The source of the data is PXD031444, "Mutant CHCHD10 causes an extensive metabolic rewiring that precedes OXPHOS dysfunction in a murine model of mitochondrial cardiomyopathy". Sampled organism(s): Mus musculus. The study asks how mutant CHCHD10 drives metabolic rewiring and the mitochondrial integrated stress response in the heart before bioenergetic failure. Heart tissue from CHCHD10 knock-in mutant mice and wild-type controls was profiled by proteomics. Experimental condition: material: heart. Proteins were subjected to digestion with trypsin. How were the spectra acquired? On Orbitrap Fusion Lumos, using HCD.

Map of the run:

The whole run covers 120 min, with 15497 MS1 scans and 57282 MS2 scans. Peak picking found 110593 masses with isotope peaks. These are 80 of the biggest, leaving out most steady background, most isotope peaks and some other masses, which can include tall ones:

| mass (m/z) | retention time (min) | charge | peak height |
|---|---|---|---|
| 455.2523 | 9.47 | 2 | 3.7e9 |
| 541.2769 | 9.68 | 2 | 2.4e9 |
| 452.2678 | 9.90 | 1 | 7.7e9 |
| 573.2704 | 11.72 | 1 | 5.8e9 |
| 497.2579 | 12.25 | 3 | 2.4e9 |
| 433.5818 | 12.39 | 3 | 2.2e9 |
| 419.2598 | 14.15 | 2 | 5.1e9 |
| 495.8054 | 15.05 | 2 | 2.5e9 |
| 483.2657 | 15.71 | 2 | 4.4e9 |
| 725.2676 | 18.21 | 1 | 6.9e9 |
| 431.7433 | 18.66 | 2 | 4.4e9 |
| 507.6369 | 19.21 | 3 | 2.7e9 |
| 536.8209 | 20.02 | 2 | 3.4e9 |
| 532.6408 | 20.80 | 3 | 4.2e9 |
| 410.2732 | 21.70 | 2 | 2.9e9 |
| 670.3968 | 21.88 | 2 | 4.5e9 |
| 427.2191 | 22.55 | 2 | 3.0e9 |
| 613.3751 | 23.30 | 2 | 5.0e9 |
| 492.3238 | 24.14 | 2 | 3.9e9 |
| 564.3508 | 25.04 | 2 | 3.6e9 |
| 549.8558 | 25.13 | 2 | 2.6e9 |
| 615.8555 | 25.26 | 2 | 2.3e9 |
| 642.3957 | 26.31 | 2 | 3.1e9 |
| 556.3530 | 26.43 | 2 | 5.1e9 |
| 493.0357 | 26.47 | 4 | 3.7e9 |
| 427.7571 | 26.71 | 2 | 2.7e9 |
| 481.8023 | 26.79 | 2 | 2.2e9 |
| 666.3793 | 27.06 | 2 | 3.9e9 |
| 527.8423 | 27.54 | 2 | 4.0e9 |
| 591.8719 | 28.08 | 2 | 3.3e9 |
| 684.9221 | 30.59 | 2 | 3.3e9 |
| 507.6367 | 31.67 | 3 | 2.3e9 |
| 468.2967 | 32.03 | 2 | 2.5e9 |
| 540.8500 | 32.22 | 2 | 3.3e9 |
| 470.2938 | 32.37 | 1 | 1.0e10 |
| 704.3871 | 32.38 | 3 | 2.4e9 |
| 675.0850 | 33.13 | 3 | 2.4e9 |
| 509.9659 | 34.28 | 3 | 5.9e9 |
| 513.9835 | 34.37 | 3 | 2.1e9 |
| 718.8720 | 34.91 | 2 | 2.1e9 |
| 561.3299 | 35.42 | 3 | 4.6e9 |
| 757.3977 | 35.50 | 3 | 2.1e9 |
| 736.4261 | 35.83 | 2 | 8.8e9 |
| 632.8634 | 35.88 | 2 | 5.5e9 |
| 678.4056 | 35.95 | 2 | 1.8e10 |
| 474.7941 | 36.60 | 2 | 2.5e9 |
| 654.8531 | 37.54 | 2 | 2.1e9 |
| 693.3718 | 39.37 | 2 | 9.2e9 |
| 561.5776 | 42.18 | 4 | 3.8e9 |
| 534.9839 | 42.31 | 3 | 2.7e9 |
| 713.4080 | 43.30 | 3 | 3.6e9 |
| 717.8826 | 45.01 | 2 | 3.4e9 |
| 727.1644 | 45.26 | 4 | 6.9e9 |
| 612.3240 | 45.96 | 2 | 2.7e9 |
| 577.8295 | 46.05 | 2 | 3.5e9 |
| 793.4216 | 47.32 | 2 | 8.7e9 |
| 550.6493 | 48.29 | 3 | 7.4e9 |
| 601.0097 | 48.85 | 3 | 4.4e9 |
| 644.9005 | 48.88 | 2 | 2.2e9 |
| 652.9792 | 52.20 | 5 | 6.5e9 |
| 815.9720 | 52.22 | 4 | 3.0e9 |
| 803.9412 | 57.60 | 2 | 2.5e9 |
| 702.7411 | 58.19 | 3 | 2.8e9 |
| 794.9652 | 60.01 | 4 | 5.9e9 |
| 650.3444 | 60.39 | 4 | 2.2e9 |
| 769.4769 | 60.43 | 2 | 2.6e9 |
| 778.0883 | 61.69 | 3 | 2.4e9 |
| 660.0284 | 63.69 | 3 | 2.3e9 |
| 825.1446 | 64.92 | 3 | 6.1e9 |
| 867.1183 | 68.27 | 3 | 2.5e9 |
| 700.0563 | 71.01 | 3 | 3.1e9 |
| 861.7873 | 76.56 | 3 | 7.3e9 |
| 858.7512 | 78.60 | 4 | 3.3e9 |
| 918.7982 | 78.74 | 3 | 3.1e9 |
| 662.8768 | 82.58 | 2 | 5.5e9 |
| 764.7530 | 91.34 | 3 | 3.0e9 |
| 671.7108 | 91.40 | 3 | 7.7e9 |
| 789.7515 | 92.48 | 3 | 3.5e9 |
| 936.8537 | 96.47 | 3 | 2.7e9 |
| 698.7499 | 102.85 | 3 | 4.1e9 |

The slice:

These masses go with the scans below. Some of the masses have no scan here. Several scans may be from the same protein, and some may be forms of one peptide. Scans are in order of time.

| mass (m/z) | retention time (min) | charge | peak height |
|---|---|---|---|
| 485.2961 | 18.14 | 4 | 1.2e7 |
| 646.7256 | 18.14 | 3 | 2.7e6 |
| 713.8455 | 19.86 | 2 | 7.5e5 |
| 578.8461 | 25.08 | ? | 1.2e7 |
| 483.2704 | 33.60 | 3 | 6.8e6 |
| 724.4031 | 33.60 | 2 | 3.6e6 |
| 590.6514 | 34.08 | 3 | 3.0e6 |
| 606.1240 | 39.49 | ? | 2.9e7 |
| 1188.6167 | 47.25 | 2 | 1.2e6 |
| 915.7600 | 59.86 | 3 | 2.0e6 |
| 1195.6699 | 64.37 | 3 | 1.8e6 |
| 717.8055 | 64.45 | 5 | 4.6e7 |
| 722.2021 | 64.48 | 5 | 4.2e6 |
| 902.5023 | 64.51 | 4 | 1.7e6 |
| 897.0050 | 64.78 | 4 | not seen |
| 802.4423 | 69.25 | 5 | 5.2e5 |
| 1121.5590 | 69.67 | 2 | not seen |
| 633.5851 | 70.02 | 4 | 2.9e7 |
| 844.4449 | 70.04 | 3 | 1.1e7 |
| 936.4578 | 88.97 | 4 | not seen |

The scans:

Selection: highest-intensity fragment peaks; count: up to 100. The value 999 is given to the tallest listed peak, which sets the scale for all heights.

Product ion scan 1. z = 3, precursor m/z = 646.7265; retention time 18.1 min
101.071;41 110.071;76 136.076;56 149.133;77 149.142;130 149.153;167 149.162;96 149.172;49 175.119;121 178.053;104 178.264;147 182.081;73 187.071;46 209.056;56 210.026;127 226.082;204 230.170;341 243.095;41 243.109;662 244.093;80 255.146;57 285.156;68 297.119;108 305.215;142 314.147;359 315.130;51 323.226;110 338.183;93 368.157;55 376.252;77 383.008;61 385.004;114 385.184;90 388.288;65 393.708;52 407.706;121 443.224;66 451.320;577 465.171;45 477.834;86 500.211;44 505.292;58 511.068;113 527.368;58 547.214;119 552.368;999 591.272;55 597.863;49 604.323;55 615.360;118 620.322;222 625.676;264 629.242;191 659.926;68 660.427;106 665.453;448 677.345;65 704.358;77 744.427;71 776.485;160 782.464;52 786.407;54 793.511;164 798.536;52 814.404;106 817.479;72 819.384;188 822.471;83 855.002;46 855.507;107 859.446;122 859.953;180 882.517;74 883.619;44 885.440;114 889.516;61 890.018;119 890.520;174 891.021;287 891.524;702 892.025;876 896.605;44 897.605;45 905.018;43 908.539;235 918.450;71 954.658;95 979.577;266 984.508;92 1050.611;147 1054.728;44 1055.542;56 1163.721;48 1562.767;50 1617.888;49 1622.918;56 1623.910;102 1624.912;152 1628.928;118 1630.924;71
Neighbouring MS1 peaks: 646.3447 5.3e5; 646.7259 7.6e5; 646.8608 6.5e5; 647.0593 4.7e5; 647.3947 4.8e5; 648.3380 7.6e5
Ions assigned: 451.320 y1+ +K[+304.2071] | 883.619 y2+ +K[+304.2071] | 954.658 y3+ +A | 477.834 y3++ | 527.368 y4++ +V | 659.926 y7++ +GHA | 376.252 b1+ +[+304.2071]-A | 505.292 b2+ +E | 620.322 b3+ +D | 677.345 b4+ +G | 814.404 b5+ +H | 407.706 b5++ | 885.440 b6+ +A | 443.224 b6++ | 984.508 b7+ +V | 1055.542 b8+ +A | 744.427 b9++ +K[+304.2071] | 786.407 a5+ | 110.071 immonium H | 305.215 cleaved tag | 660.427 y7++ isotope
Possible identities:
- [+304.2071]-AEDGHAVAK[+304.2071]K[+304.2071] (prob. 90%)

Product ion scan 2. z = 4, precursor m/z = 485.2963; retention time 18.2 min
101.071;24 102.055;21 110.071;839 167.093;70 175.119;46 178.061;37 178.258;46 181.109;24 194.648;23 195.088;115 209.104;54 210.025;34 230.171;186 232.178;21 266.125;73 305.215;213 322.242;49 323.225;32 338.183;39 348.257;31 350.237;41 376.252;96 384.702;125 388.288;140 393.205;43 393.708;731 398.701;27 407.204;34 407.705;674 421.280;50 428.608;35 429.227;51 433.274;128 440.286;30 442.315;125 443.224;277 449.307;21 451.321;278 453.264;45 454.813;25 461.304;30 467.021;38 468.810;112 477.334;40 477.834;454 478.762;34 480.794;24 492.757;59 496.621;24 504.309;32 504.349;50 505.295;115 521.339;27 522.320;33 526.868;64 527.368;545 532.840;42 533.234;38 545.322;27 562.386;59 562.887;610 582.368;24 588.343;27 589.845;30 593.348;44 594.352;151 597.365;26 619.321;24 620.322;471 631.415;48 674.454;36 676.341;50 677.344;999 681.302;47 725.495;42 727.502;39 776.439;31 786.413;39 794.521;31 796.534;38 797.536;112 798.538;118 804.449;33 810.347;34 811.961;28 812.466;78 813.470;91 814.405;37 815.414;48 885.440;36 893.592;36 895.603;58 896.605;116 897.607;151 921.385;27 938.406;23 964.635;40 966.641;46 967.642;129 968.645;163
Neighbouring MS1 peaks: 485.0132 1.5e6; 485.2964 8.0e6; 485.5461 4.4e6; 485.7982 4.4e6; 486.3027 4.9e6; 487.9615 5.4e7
The same neutral mass as scan 1, at another charge and at about the same time. Shared peaks include scan 1's b4+, b5+, b5++, b6+, b6++, y1+, y3++ and y4++.
Ions assigned: 451.321 y1+ +K[+304.2071] | 442.315 y2++ +K[+304.2071] | 477.834 y3++ +A | 527.368 y4++ +V | 562.887 y5++ +A | 631.415 y6++ +H | 421.280 y6+++ | 440.286 y7+++ +G | 376.252 b1+ +[+304.2071]-A | 505.295 b2+ +E | 620.322 b3+ +D | 677.344 b4+ +G | 814.405 b5+ +H | 407.705 b5++ | 885.440 b6+ +A | 443.224 b6++ | 492.757 b7++ +V | 496.621 b9+++ +AK[+304.2071] | 398.701 b5-H2O++ | 348.257 a1+ | 786.413 a5+ | 480.794 precursor-H2O++++ | 167.093 int. GH-CO | 181.109 int. HA-CO | 195.088 int. GH | 209.104 int. HA | 266.125 int. GHA | 504.349 int. AK[+304.2071] | 674.454 int. AVAK[+304.2071] | 102.055 immonium E | 110.071 immonium H | 305.215 cleaved tag
Possible identities:
- [+304.2071]-AEDGHAVAK[+304.2071]K[+304.2071] (prob. 99%)

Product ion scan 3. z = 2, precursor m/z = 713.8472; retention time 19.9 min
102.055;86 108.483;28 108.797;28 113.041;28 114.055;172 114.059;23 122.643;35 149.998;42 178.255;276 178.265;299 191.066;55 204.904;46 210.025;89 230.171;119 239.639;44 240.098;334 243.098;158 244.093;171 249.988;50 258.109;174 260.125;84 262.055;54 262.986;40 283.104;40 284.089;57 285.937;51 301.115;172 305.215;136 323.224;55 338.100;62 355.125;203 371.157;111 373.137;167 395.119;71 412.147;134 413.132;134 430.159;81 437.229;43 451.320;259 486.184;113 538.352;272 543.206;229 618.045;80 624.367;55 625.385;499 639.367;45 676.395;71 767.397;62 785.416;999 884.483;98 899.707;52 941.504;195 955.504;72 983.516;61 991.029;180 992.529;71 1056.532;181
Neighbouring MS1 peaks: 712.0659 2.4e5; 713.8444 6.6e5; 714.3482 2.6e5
Ions assigned: 451.320 y1+ +K[+304.2071] | 538.352 y2+ +S | 625.385 y3+ +S | 785.416 y4+ +C[+57.0215] | 884.483 y5+ +V | 941.504 y6+ +G | 1056.532 y7+ +D | 114.055 b1+ +[+42.0106]-A | 243.098 b2+ +E | 371.157 b3+ +Q | 486.184 b4+ +D | 543.206 b5+ +G | 767.397 y4-H2O+ | 240.098 int. EQ-H2O | 244.093 int. QD | 258.109 int. EQ | 301.115 int. QDG | 355.125 int. EQD-H2O | 373.137 int. EQD | 430.159 int. EQDG | 102.055 immonium E | 305.215 cleaved tag
Possible identities:
- [+42.0106]-AEQDGVC[+57.0215]SSK[+304.2071] (prob. 99%)

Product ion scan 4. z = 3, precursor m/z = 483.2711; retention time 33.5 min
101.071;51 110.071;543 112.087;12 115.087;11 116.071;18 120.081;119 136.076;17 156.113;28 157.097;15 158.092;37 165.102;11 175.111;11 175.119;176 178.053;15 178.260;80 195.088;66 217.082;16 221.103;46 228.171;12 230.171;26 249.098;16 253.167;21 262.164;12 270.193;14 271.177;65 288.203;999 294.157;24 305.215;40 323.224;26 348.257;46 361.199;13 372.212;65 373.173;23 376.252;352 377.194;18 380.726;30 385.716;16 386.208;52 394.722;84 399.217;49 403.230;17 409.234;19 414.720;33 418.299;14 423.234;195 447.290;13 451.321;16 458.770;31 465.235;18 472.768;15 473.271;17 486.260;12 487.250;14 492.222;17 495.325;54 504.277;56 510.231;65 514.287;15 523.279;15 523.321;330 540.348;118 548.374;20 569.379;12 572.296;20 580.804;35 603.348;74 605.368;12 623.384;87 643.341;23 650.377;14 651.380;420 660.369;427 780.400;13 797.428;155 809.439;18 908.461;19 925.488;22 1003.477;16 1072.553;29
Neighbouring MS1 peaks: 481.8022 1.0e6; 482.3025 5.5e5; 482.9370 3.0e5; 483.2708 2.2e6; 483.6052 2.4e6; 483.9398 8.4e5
Ions assigned: 175.119 y1+ +R | 288.203 y2+ +L | 403.230 y3+ +D | 504.277 y4+ +T | 603.348 y5+ +V | 660.369 y6+ +G | 797.428 y7+ +H | 399.217 y7++ | 925.488 y8+ +Q | 1072.553 y9+ +F | 376.252 b1+ +[+304.2071]-A | 523.321 b2+ +F | 651.380 b3+ +Q | 394.722 b4++ +H | 423.234 b5++ +G | 472.768 b6++ +V | 580.804 b8++ +TD | 158.092 y1-NH3+ | 270.193 y2-H2O+ | 271.177 y2-NH3+ | 386.208 y3-NH3+ | 487.250 y4-NH3+ | 643.341 y6-NH3+ | 780.400 y7-NH3+ | 908.461 y8-NH3+ | 385.716 b4-H2O++ | 414.720 b5-NH3++ | 514.287 b7-H2O++ | 572.296 b8-NH3++ | 348.257 a1+ | 495.325 a2+ | 623.384 a3+ | 157.097 int. GV | 195.088 int. HG | 217.082 int. TD | 294.157 int. HGV | 373.173 int. GVTD | 101.071 immonium Q | 110.071 immonium H | 112.087 immonium R-NH3 | 120.081 immonium F | 305.215 cleaved tag | 473.271 b6++ isotope
Possible identities:
- [+304.2071]-AFQHGVTDLR (prob. 99%)

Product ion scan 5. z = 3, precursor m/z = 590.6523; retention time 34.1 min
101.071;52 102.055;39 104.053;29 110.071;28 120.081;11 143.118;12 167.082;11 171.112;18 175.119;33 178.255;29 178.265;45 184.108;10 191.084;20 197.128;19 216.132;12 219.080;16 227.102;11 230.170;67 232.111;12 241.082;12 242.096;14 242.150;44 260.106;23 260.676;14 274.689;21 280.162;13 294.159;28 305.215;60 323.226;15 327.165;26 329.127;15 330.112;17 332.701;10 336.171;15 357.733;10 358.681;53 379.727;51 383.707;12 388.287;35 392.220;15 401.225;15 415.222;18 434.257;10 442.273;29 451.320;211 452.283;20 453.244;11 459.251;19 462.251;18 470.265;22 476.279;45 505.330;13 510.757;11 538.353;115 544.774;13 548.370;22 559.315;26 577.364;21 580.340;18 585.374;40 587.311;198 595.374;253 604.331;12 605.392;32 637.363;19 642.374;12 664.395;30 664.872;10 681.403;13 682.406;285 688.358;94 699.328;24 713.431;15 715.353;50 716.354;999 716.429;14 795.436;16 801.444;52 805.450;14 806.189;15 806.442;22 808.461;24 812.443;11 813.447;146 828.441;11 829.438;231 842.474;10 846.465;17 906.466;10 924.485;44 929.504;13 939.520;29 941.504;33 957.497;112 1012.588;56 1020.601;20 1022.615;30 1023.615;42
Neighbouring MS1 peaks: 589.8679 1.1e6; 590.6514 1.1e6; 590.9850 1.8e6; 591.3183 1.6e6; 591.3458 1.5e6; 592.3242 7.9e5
Ions assigned: 451.320 y1+ +K[+304.2071] | 538.353 y2+ +S | 595.374 y3+ +G | 682.406 y4+ +S | 813.447 y5+ +M | 941.504 y6+ +Q | 476.279 b2+ +[+304.2071]-NG | 587.311 b3+ +Q[-17.0265] | 716.354 b4+ +E | 829.438 b5+ +I | 957.497 b6+ +Q | 260.676 y2-H2O++ | 577.364 y3-H2O+ | 664.395 y4-H2O+ | 332.701 y4-H2O++ | 795.436 y5-H2O+ | 924.485 y6-NH3+ | 462.251 y6-H2O++ | 459.251 b2-NH3+ | 699.328 b4-NH3+ | 559.315 a3+ | 688.358 a4+ | 801.444 a5+ | 929.504 a6+ | 191.084 int. MS-CO | 219.080 int. MS | 232.111 int. QM-CO | 241.082 int. Q[-17.0265]E | 242.150 int. IQ | 260.106 int. QM | 101.071 immonium Q | 102.055 immonium E | 104.053 immonium M | 305.215 cleaved tag
Possible identities:
- [+304.2071]-NGQ[-17.0265]EIQMSGSK[+304.2071] (prob. 65%)
- [+304.2071]-N[-17.0265]GQEIQMSGSK[+304.2071] (prob. 5%)
The peaks do not settle the modification site.

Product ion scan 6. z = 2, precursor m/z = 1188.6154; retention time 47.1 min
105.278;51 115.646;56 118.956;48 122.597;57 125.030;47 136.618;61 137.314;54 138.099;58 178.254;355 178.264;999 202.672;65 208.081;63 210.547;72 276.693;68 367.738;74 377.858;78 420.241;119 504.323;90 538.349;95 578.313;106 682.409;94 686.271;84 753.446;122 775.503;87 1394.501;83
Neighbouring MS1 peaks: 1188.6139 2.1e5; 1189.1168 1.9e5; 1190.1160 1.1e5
Ions assigned: 538.349 y2+ +SK[+304.2071] | 682.409 y4+ +GS | 753.446 y5+ +A | 420.241 b1+ +[+304.2071]-D | 578.313 b3+ +AS
Possible identities:
- [+304.2071]-DASPDDQGSYAVIAGSSK[+304.2071] (prob. 90%)

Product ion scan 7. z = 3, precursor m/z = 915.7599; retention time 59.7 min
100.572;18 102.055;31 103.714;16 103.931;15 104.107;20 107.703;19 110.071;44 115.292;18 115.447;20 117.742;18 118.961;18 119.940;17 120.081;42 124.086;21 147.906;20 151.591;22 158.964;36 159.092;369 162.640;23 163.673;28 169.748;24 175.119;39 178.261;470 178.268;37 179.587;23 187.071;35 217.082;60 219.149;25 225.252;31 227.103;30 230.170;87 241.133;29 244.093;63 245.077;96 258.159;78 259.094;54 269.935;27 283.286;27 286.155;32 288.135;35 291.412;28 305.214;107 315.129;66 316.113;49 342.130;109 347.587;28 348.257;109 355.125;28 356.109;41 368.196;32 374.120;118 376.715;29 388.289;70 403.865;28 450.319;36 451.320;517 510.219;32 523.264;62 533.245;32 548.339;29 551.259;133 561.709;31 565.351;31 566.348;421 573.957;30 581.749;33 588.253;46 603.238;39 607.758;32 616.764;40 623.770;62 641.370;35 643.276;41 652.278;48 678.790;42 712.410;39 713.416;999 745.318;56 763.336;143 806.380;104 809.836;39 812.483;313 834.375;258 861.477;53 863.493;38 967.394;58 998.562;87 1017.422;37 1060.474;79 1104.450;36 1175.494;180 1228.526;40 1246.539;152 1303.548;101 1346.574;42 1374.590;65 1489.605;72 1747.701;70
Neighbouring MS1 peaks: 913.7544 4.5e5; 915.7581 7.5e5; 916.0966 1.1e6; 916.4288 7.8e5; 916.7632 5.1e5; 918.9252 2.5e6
Ions assigned: 451.320 y1+ +K[+304.2071] | 566.348 y2+ +D | 713.416 y3+ +F | 812.483 y4+ +V | 998.562 y5+ +W | 551.259 b6+ | 763.336 b8+ +PD | 834.375 b9+ +A | 1060.474 b11+ +PE | 1175.494 b12+ +D | 588.253 b12++ | 1246.539 b13+ +A | 623.770 b13++ | 1303.548 b14+ +G | 652.278 b14++ | 1374.590 b15+ +A | 1489.605 b16+ +D | 745.318 b16++ | 809.836 b17++ +E | 1747.701 b18+ +E | 967.394 b19++ +W | 548.339 y2-H2O+ | 533.245 b6-H2O+ | 1228.526 b13-H2O+ | 643.276 b14-H2O++ | 678.790 b15-H2O++ | 523.264 a6+ | 806.380 a9+ | 187.071 int. DA | 217.082 int. ED-CO | 227.103 int. PE | 244.093 int. DAG | 245.077 int. ED | 258.159 int. WV-CO | 259.094 int. EE | 286.155 int. WV | 315.129 int. DAGA | 316.113 int. EDA | 342.130 int. PED | 356.109 int. DEE-H2O | 374.120 int. DEE | 510.219 int. PDAPE | 102.055 immonium E | 110.071 immonium H | 120.081 immonium F | 159.092 immonium W | 305.214 cleaved tag
Possible identities:
- ASTGPHPDAPEDAGADEEWVFDK[+304.2071] (prob. 99%)

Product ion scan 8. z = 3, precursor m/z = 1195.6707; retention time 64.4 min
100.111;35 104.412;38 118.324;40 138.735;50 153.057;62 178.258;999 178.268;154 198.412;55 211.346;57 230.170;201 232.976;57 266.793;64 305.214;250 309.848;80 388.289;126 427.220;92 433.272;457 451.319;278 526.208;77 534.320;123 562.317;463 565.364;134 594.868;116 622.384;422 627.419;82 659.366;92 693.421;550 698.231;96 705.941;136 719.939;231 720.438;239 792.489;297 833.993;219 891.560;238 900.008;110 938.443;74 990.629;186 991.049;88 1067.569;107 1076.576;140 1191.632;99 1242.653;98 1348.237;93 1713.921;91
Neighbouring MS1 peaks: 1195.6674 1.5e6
Ions assigned: 451.319 y1+ +K[+304.2071] | 565.364 y2+ +N | 622.384 y3+ +G | 693.421 y4+ +A | 792.489 y5+ +V | 891.560 y6+ +V | 990.629 y7+ +V | 433.272 b1+ +[+304.2071]-Q | 562.317 b2+ +E | 659.366 b3+ +P | 594.868 b5++ +PK[+304.2071] | 719.939 b7++ +IH | 833.993 b9++ +LD | 991.049 b12++ +C[+57.0215]PG | 1076.576 b14-NH3++ | 534.320 a2+ | 427.220 int. PDTI | 526.208 int. HLDC[+57.0215] | 627.419 int. PPK[+304.2071] | 305.214 cleaved tag | 720.438 b7++ isotope
Possible identities:
- [+304.2071]-QEPPK[+304.2071]IHLDC[+57.0215]PGSTPDTIVVVAGNK[+304.2071] (prob. 99%)

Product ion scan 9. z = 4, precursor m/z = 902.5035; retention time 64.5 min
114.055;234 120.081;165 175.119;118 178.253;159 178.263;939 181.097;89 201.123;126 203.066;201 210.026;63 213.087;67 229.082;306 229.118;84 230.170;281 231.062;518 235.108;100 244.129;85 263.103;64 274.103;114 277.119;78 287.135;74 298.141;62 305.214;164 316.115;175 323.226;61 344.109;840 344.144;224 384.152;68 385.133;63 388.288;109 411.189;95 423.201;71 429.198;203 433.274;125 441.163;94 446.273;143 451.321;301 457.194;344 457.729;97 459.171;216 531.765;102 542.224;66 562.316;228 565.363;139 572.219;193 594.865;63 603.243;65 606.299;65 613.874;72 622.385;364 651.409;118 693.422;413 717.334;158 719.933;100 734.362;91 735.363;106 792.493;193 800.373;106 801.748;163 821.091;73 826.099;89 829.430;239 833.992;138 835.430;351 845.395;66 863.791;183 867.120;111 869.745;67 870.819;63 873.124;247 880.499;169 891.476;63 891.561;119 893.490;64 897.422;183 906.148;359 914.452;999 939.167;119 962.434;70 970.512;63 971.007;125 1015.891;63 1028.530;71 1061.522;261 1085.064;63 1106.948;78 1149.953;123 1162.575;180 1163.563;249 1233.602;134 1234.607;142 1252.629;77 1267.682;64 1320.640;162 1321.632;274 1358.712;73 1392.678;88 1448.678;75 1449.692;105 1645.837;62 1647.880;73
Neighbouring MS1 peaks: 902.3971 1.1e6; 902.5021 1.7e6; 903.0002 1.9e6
Compared with scan 8, this peptide measures about 21.99 Da heavier. Shared peaks include that scan's b7++, b9++, y1+, y2+, y3+, y4+, y5+ and y6+.
Ions assigned: 451.321 y1+ +K[+304.2071] | 565.363 y2+ +N | 622.385 y3+ +G | 693.422 y4+ +A | 792.493 y5+ +V | 891.561 y6+ +V | 971.007 y16++ | 1015.891 y23+++ | 433.274 b1+ +[+304.2071]-Q | 562.316 b2+ +E | 594.865 b5++ +PPK[+304.2071] | 651.409 b6++ +I | 719.933 b7++ +H | 833.992 b9++ +LD | 801.748 b16+++ | 835.430 b17+++ +T | 873.124 b18+++ +I | 1358.712 b19++ +V | 906.148 b19+++ | 939.167 b20+++ +V | 305.214 cleaved tag
Possible identities:
- [+304.2071]-QEPPK[+304.2071]IHLDC[+57.0215]PGSTPDTIVVVAGNK[+304.2071] with a sodium ion in place of a proton (+21.982 Da) (unlocalised) (prob. 90%)

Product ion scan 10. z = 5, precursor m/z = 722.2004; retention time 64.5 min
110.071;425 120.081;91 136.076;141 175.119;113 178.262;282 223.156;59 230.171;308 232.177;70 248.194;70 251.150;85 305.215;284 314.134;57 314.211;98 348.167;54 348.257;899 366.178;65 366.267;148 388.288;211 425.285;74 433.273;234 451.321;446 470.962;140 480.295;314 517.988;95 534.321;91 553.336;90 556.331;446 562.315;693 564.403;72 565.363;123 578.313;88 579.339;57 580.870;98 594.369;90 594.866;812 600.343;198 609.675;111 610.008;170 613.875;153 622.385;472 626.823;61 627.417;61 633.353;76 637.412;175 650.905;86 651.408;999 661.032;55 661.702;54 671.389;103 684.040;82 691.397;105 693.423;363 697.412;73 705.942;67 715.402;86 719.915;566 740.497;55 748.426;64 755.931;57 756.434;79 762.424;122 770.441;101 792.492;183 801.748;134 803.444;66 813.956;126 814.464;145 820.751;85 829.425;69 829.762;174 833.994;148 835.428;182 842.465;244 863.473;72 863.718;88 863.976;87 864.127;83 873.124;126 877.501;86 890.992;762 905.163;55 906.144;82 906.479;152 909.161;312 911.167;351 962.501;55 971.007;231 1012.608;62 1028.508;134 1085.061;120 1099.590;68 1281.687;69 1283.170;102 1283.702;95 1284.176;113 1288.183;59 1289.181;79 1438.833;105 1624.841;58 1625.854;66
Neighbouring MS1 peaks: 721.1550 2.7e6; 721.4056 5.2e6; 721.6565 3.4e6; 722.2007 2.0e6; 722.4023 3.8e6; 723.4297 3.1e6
Same neutral mass as scan 9, in a different charge state and at about the same time. The peaks in common include scan 9's b18+++, b19+++, y1+, y2+, y3+, y4+, y5+ and y16++.
Ions assigned: 451.321 y1+ +K[+304.2071] | 565.363 y2+ +N | 622.385 y3+ +G | 693.423 y4+ +A | 792.492 y5+ +V | 671.389 y10++ | 1438.833 y11+ +P | 719.915 y11++ | 770.441 y12++ +T | 813.956 y13++ +S | 842.465 y14++ +G | 890.992 y15++ +P | 971.007 y16++ +C[+57.0215] | 1085.061 y18++ +LD | 433.273 b1+ +[+304.2071]-Q | 562.315 b2+ +E | 594.866 b5++ +PPK[+304.2071] | 651.408 b6++ +I | 480.295 b7+++ +H | 517.988 b8+++ +L | 833.994 b9++ +D | 556.331 b9+++ | 609.675 b10+++ +C[+57.0215] | 661.032 b12+++ +PG | 801.748 b16+++ | 835.428 b17+++ +T | 873.124 b18+++ +I | 906.144 b19+++ +V | 594.369 y9-NH3++ | 962.501 y16-NH3++ | 534.321 a2+ | 223.156 int. IH-CO | 251.150 int. IH | 366.178 int. HLD | 627.417 int. PPK[+304.2071] | 740.497 int. PPK[+304.2071]I | 110.071 immonium H | 305.215 cleaved tag | 610.008 b10+++ isotope | 814.464 y13++ isotope | 906.479 b19+++ isotope
Possible identities:
- [+304.2071]-QEPPK[+304.2071]IHLDC[+57.0215]PGSTPDTIVVVAGNK[+304.2071] with a sodium ion in place of a proton (+21.982 Da) (unlocalised) (prob. 90%)

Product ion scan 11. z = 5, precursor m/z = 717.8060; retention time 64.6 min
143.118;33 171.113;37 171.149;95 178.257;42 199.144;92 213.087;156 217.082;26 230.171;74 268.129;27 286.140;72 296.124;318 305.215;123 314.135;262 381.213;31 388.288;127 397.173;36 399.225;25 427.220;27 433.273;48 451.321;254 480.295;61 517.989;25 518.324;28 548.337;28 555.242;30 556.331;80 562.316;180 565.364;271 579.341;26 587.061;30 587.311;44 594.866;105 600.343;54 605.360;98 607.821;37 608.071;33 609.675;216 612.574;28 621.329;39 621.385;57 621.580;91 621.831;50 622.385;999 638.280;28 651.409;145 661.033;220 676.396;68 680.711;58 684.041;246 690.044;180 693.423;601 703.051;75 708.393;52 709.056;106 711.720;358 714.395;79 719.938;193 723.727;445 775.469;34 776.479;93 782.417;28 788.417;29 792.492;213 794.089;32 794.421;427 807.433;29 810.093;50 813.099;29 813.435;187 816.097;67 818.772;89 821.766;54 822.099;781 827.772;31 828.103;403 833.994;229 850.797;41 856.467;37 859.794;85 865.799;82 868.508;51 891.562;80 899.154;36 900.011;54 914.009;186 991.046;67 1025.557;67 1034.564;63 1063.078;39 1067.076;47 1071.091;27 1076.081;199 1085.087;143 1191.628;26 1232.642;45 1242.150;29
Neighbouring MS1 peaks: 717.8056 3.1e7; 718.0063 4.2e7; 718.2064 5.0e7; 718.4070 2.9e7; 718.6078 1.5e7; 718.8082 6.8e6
Same neutral mass as scan 8, in a different charge state and at about the same time. Recurring here: scan 8's b9++, b12++, y1+, y2+, y3+, y4+, y5+ and y6+.
Ions assigned: 451.321 y1+ +K[+304.2071] | 565.364 y2+ +N | 622.385 y3+ +G | 693.423 y4+ +A | 792.492 y5+ +V | 891.562 y6+ +V | 433.273 b1+ +[+304.2071]-Q | 562.316 b2+ +E | 594.866 b5++ +PPK[+304.2071] | 651.409 b6++ +I | 719.938 b7++ +H | 480.295 b7+++ | 776.479 b8++ +L | 517.989 b8+++ | 833.994 b9++ +D | 556.331 b9+++ | 914.009 b10++ +C[+57.0215] | 609.675 b10+++ | 991.046 b12++ +PG | 661.033 b12+++ | 1034.564 b13++ +S | 690.044 b13+++ | 1085.087 b14++ +T | 723.727 b14+++ | 794.421 b16+++ +PD | 828.103 b17+++ +T | 865.799 b18+++ +I | 548.337 y2-NH3+ | 605.360 y3-NH3+ | 676.396 y4-NH3+ | 775.469 y5-NH3+ | 1025.557 b13-H2O++ | 1076.081 b14-H2O++ | 1232.642 b17-H2O++ | 714.395 precursor-NH3^5 | 143.118 int. VA-CO | 171.113 int. VA | 171.149 int. VV-CO | 199.144 int. VV | 213.087 int. PD | 217.082 int. DT | 268.129 int. STP-H2O | 286.140 int. STP | 296.124 int. TPD-H2O | 314.135 int. TPD | 427.220 int. PDTI | 555.242 int. PGSTPD | 305.215 cleaved tag | 518.324 b8+++ isotope
Possible identities:
- [+304.2071]-QEPPK[+304.2071]IHLDC[+57.0215]PGSTPDTIVVVAGNK[+304.2071] (prob. 99%)

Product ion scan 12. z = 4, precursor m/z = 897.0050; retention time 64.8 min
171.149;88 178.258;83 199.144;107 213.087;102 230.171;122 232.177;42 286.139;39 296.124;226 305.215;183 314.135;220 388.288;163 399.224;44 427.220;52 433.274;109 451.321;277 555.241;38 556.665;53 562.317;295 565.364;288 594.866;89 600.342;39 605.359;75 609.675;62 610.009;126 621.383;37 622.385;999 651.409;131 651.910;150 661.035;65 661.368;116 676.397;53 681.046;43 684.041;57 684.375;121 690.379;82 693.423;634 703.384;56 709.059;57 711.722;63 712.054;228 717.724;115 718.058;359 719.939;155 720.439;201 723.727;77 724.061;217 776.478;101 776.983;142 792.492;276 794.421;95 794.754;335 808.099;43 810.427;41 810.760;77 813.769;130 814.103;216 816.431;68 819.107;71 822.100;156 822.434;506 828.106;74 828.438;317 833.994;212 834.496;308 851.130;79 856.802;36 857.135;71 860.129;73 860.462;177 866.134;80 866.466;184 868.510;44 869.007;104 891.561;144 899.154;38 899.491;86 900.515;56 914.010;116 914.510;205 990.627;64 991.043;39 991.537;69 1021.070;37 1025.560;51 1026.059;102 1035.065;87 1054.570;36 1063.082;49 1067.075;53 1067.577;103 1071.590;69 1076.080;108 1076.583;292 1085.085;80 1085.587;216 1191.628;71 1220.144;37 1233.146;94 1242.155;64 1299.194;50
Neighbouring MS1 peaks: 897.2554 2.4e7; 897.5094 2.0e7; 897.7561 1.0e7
The same neutral mass as scan 8, in a different charge state and at about the same time. Shared peaks include scan 8's b12++, y1+, y2+, y3+, y4+, y5+, y6+ and y7+.
Ions assigned: 451.321 y1+ +K[+304.2071] | 565.364 y2+ +N | 622.385 y3+ +G | 693.423 y4+ +A | 792.492 y5+ +V | 891.561 y6+ +V | 990.627 y7+ +V | 433.274 b1+ +[+304.2071]-Q | 562.317 b2+ +E | 594.866 b5++ +PPK[+304.2071] | 651.409 b6++ +I | 719.939 b7++ +H | 776.478 b8++ +L | 833.994 b9++ +D | 914.010 b10++ +C[+57.0215] | 609.675 b10+++ | 991.043 b12++ +PG | 661.035 b12+++ | 1085.085 b14++ +ST | 723.727 b14+++ | 794.421 b16+++ +PD | 828.106 b17+++ +T | 605.359 y3-NH3+ | 676.397 y4-NH3+ | 1025.560 b13-H2O++ | 1076.080 b14-H2O++ | 1076.583 b14-NH3++ | 1233.146 b17-NH3++ | 286.139 int. STP | 296.124 int. TPD-H2O | 314.135 int. TPD | 427.220 int. PDTI | 555.241 int. PGSTPD | 305.215 cleaved tag | 610.009 b10+++ isotope | 651.910 b6++ isotope | 661.368 b12+++ isotope | 720.439 b7++ isotope | 776.983 b8++ isotope | 834.496 b9++ isotope | 914.510 b10++ isotope | 991.537 b12++ isotope | 1026.059 b13-H2O++ isotope
Possible identities:
- [+304.2071]-QEPPK[+304.2071]IHLDC[+57.0215]PGSTPDTIVVVAGNK[+304.2071] (prob. 99%)

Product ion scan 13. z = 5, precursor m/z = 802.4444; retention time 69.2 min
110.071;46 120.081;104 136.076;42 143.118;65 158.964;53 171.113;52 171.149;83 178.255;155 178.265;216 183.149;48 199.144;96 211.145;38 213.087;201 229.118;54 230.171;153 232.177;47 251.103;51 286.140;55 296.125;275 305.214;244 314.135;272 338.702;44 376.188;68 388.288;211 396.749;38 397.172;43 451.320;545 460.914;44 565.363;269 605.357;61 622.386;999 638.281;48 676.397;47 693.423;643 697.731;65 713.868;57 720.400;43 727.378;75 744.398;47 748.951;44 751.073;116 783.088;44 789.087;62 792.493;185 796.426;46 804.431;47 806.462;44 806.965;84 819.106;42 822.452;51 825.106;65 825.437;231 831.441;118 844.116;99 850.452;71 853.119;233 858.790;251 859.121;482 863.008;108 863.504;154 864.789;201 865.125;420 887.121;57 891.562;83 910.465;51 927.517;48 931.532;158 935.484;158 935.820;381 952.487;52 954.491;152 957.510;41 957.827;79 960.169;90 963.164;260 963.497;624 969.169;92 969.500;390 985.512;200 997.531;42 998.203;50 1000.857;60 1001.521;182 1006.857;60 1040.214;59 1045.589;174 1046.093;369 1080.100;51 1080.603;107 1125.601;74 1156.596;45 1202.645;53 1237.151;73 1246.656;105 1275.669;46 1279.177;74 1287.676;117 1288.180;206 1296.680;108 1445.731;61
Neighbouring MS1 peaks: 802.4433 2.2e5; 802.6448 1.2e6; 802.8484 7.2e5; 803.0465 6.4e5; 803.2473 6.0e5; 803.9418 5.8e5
Relative to scan 11, the neutral mass is about 423.19 Da heavier. Recurring here: that scan's y1+, y2+, y3+, y4+, y5+ and y6+. Moved by the same mass, divided by the ion's charge: scan 11's b2+ to 985.512 (b8+ here), b5++ to 806.462 (b11++ here), b6++ to 863.008 (b12++ here), b7++ to 931.532 (b13++ here), b9++ to 1045.589 (b15++ here).
Ions assigned: 451.320 y1+ +K[+304.2071] | 565.363 y2+ +N | 622.386 y3+ +G | 693.423 y4+ +A | 792.493 y5+ +V | 396.749 y5++ | 891.562 y6+ +V | 229.118 b2+ +ID | 376.188 b3+ +F | 985.512 b8+ | 806.462 b11++ +PPK[+304.2071] | 863.008 b12++ +I | 931.532 b13++ +H | 1045.589 b15++ +LD | 1125.601 b16++ +C[+57.0215] | 783.088 b17+++ +P | 1202.645 b18++ +G | 1296.680 b20++ +ST | 864.789 b20+++ | 935.484 b22+++ +PD | 969.169 b23+++ +T | 1006.857 b24+++ +I | 605.357 y3-NH3+ | 676.397 y4-NH3+ | 338.702 y4-NH3++ | 1237.151 b19-H2O++ | 1287.676 b20-H2O++ | 1288.180 b20-NH3++ | 957.510 a8+ | 286.140 int. STP | 296.125 int. TPD-H2O | 314.135 int. TPD | 110.071 immonium H | 120.081 immonium F | 305.214 cleaved tag | 806.965 b11++ isotope | 863.504 b12++ isotope | 865.125 b20+++ isotope | 935.820 b22+++ isotope | 1046.093 b15++ isotope
Possible identities:
- IDFVPRQEPPK[+304.2071]IHLDC[+57.0215]PGSTPDTIVVVAGNK[+304.2071] (prob. 99%)

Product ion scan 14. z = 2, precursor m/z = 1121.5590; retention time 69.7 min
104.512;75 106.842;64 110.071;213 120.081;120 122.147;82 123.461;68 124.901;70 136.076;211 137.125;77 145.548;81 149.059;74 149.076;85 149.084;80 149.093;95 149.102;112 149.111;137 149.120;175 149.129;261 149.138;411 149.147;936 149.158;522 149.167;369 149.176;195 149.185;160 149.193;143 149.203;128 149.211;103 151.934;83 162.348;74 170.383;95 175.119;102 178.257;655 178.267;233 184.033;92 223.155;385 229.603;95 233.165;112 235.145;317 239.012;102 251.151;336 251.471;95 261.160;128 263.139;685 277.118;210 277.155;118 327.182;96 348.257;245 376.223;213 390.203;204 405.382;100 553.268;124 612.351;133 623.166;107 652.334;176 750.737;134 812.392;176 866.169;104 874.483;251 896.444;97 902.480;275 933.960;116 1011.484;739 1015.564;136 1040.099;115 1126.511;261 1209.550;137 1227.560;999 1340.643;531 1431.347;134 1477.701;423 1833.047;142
Ions assigned: 175.119 y1+ +R | 812.392 y8+ | 1011.484 y10+ +AQ | 1126.511 y11+ +D | 1227.560 y12+ +T | 1340.643 y13+ +I | 1477.701 y14+ +H | 933.960 y17++ +FEL | 263.139 b2+ +VY | 376.223 b3+ +L | 652.334 b5+ +FE | 902.480 b7+ +LH | 1015.564 b8+ +I | 1209.550 y12-H2O+ | 235.145 a2+ | 874.483 a7+ | 390.203 int. LFE | 553.268 int. YLFE | 110.071 immonium H | 120.081 immonium F | 136.076 immonium Y
Possible identities:
- VYLFELHITDAQTTSAGGYR (prob. 99%)

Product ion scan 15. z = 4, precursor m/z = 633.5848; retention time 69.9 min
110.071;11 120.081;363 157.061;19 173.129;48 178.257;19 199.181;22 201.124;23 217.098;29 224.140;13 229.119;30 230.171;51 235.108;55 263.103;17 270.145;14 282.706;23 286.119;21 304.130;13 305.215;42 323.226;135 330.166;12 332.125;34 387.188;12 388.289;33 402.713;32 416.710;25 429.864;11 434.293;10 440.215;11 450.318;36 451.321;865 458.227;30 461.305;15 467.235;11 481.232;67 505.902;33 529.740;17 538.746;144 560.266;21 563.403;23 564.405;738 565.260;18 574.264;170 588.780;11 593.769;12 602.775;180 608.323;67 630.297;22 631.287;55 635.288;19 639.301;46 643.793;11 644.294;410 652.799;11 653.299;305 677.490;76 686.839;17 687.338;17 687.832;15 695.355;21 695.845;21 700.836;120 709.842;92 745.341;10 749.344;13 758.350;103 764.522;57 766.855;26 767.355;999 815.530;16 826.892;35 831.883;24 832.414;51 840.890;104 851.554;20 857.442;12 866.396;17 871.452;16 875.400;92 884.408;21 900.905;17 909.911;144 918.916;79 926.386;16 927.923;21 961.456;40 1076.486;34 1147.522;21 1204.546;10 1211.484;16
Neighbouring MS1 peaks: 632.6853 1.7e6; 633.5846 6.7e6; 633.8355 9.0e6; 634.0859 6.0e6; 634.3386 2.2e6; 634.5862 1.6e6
Ions assigned: 451.321 y1+ +K[+304.2071] | 564.405 y2+ +L | 282.706 y2++ | 677.490 y3+ +L | 764.522 y4+ +S | 851.554 y5+ +S | 608.323 b3+ +[+304.2071]-TSD | 695.355 b4+ +S | 832.414 b5+ +H | 416.710 b5++ | 961.456 b6+ +E | 481.232 b6++ | 1076.486 b7+ +D | 538.746 b7++ | 1147.522 b8+ +A | 574.264 b8++ | 1204.546 b9+ +G | 602.775 b9++ | 653.299 b10++ +T | 709.842 b11++ +L | 767.355 b12++ +D | 840.890 b13++ +F | 884.408 b14++ +S | 927.923 b15++ +S | 434.293 y1-NH3+ | 529.740 b7-H2O++ | 565.260 b8-H2O++ | 593.769 b9-H2O++ | 644.294 b10-H2O++ | 700.836 b11-H2O++ | 758.350 b12-H2O++ | 831.883 b13-H2O++ | 875.400 b14-H2O++ | 918.916 b15-H2O++ | 173.129 int. SL-CO | 201.124 int. SL | 217.098 int. FS-H2O | 229.119 int. LD | 235.108 int. FS | 263.103 int. DF | 330.166 int. TLD | 387.188 int. GTLD | 110.071 immonium H | 120.081 immonium F | 305.215 cleaved tag
Possible identities:
- [+304.2071]-TSDSHEDAGTLDFSSLLK[+304.2071] (prob. 99%)

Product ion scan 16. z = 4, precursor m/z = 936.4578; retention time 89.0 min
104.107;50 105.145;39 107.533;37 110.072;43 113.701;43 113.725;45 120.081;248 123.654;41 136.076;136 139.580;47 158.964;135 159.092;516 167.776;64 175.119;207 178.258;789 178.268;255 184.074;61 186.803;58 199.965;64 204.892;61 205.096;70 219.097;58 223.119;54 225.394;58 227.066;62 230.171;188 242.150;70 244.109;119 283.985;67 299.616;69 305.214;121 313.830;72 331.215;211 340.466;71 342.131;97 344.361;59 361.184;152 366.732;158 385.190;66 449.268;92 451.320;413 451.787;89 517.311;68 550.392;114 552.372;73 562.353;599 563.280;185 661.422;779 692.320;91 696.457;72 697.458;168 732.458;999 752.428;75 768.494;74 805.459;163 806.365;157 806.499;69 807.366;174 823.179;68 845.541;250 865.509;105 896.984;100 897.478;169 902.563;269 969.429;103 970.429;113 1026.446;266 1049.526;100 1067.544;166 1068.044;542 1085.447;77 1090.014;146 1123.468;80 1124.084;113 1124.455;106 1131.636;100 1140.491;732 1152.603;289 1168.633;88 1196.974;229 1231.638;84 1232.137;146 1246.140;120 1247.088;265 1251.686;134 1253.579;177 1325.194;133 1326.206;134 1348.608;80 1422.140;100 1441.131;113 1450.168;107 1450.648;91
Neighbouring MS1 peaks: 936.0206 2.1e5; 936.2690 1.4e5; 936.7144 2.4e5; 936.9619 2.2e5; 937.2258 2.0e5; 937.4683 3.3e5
Ions assigned: 175.119 y1+ +R | 361.184 y3+ +GE | 563.280 y5+ +TT | 692.320 y6+ +E | 806.365 y7+ +N | 969.429 y8+ +Y | 1026.446 y9+ +G | 1140.491 y10+ +N | 1253.579 y11+ +L | 449.268 b2+ +[+304.2071]-GS | 562.353 b3+ +L | 661.422 b4+ +V | 732.458 b5+ +A | 845.541 b6+ +L | 902.563 b7+ +G | 1251.686 b10+ +FSD | 896.984 b15++ | 1067.544 b18++ +PED | 1124.084 b19++ +I | 1152.603 b20++ +G | 1123.468 y10-NH3+ | 1441.131 y26-NH3++ | 205.096 int. GF | 242.150 int. ALG | 244.109 int. GW | 342.131 int. PED | 120.081 immonium F | 136.076 immonium Y | 159.092 immonium W | 305.214 cleaved tag | 897.478 b15++ isotope | 970.429 y8+ isotope
Possible identities:
- [+304.2071]-GSLVALGFSDGQEARPEDIGWLNGYNETTGER (prob. 90%)

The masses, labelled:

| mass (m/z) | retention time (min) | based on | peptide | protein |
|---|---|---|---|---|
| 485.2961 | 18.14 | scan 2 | [+304.2071]-AEDGHAVAK[+304.2071]K[+304.2071] | Lmnb2 |
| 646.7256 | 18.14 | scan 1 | [+304.2071]-AEDGHAVAK[+304.2071]K[+304.2071] | Lmnb2 |
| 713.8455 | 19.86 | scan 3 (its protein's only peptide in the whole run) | [+42.0106]-AEQDGVC[+57.0215]SSK[+304.2071] | Lpin1 (rests on one peptide) |
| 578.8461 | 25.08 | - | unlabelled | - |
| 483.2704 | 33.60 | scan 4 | [+304.2071]-AFQHGVTDLR | a variant or close relative of Mybpc3 |
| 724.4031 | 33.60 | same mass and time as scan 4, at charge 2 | [+304.2071]-AFQHGVTDLR | a variant or close relative of Mybpc3 |
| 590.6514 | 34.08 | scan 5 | [+304.2071]-NGQ[-17.0265]EIQMSGSK[+304.2071] (uncertain) | Mybpc3, if the peptide is right |
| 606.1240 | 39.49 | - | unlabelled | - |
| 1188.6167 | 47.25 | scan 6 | [+304.2071]-DASPDDQGSYAVIAGSSK[+304.2071] | Mybpc3 |
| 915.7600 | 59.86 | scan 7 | ASTGPHPDAPEDAGADEEWVFDK[+304.2071] | a variant or close relative of Mybpc3 |
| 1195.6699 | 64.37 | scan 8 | [+304.2071]-QEPPK[+304.2071]IHLDC[+57.0215]PGSTPDTIVVVAGNK[+304.2071] | a variant or close relative of Mybpc3 |
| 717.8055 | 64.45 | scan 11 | [+304.2071]-QEPPK[+304.2071]IHLDC[+57.0215]PGSTPDTIVVVAGNK[+304.2071] | a variant or close relative of Mybpc3 |
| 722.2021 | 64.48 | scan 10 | [+304.2071]-QEPPK[+304.2071]IHLDC[+57.0215]PGSTPDTIVVVAGNK[+304.2071] with a sodium ion in place of a proton (+21.982 Da) (unlocalised) | a variant or close relative of Mybpc3 |
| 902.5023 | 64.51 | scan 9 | [+304.2071]-QEPPK[+304.2071]IHLDC[+57.0215]PGSTPDTIVVVAGNK[+304.2071] with a sodium ion in place of a proton (+21.982 Da) (unlocalised) | a variant or close relative of Mybpc3 |
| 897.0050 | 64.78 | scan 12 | [+304.2071]-QEPPK[+304.2071]IHLDC[+57.0215]PGSTPDTIVVVAGNK[+304.2071] | a variant or close relative of Mybpc3 |
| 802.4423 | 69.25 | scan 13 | IDFVPRQEPPK[+304.2071]IHLDC[+57.0215]PGSTPDTIVVVAGNK[+304.2071] | a variant or close relative of Mybpc3 |
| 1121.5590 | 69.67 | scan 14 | VYLFELHITDAQTTSAGGYR | Mybpc3 |
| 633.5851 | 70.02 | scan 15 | [+304.2071]-TSDSHEDAGTLDFSSLLK[+304.2071] | a variant or close relative of Mybpc3 |
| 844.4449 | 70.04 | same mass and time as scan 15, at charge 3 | [+304.2071]-TSDSHEDAGTLDFSSLLK[+304.2071] | a variant or close relative of Mybpc3 |
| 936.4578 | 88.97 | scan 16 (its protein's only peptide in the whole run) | [+304.2071]-GSLVALGFSDGQEARPEDIGWLNGYNETTGER | Pik3r1 (rests on one peptide) |

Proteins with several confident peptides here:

- Scans 4, 6, 7, 8, 9, 10, 11, 12, 13, 14 and 15: 7 peptides of Myosin-binding protein C, cardiac-type (Mybpc3, O70468) or of its close relatives. Scan 5 may belong here too.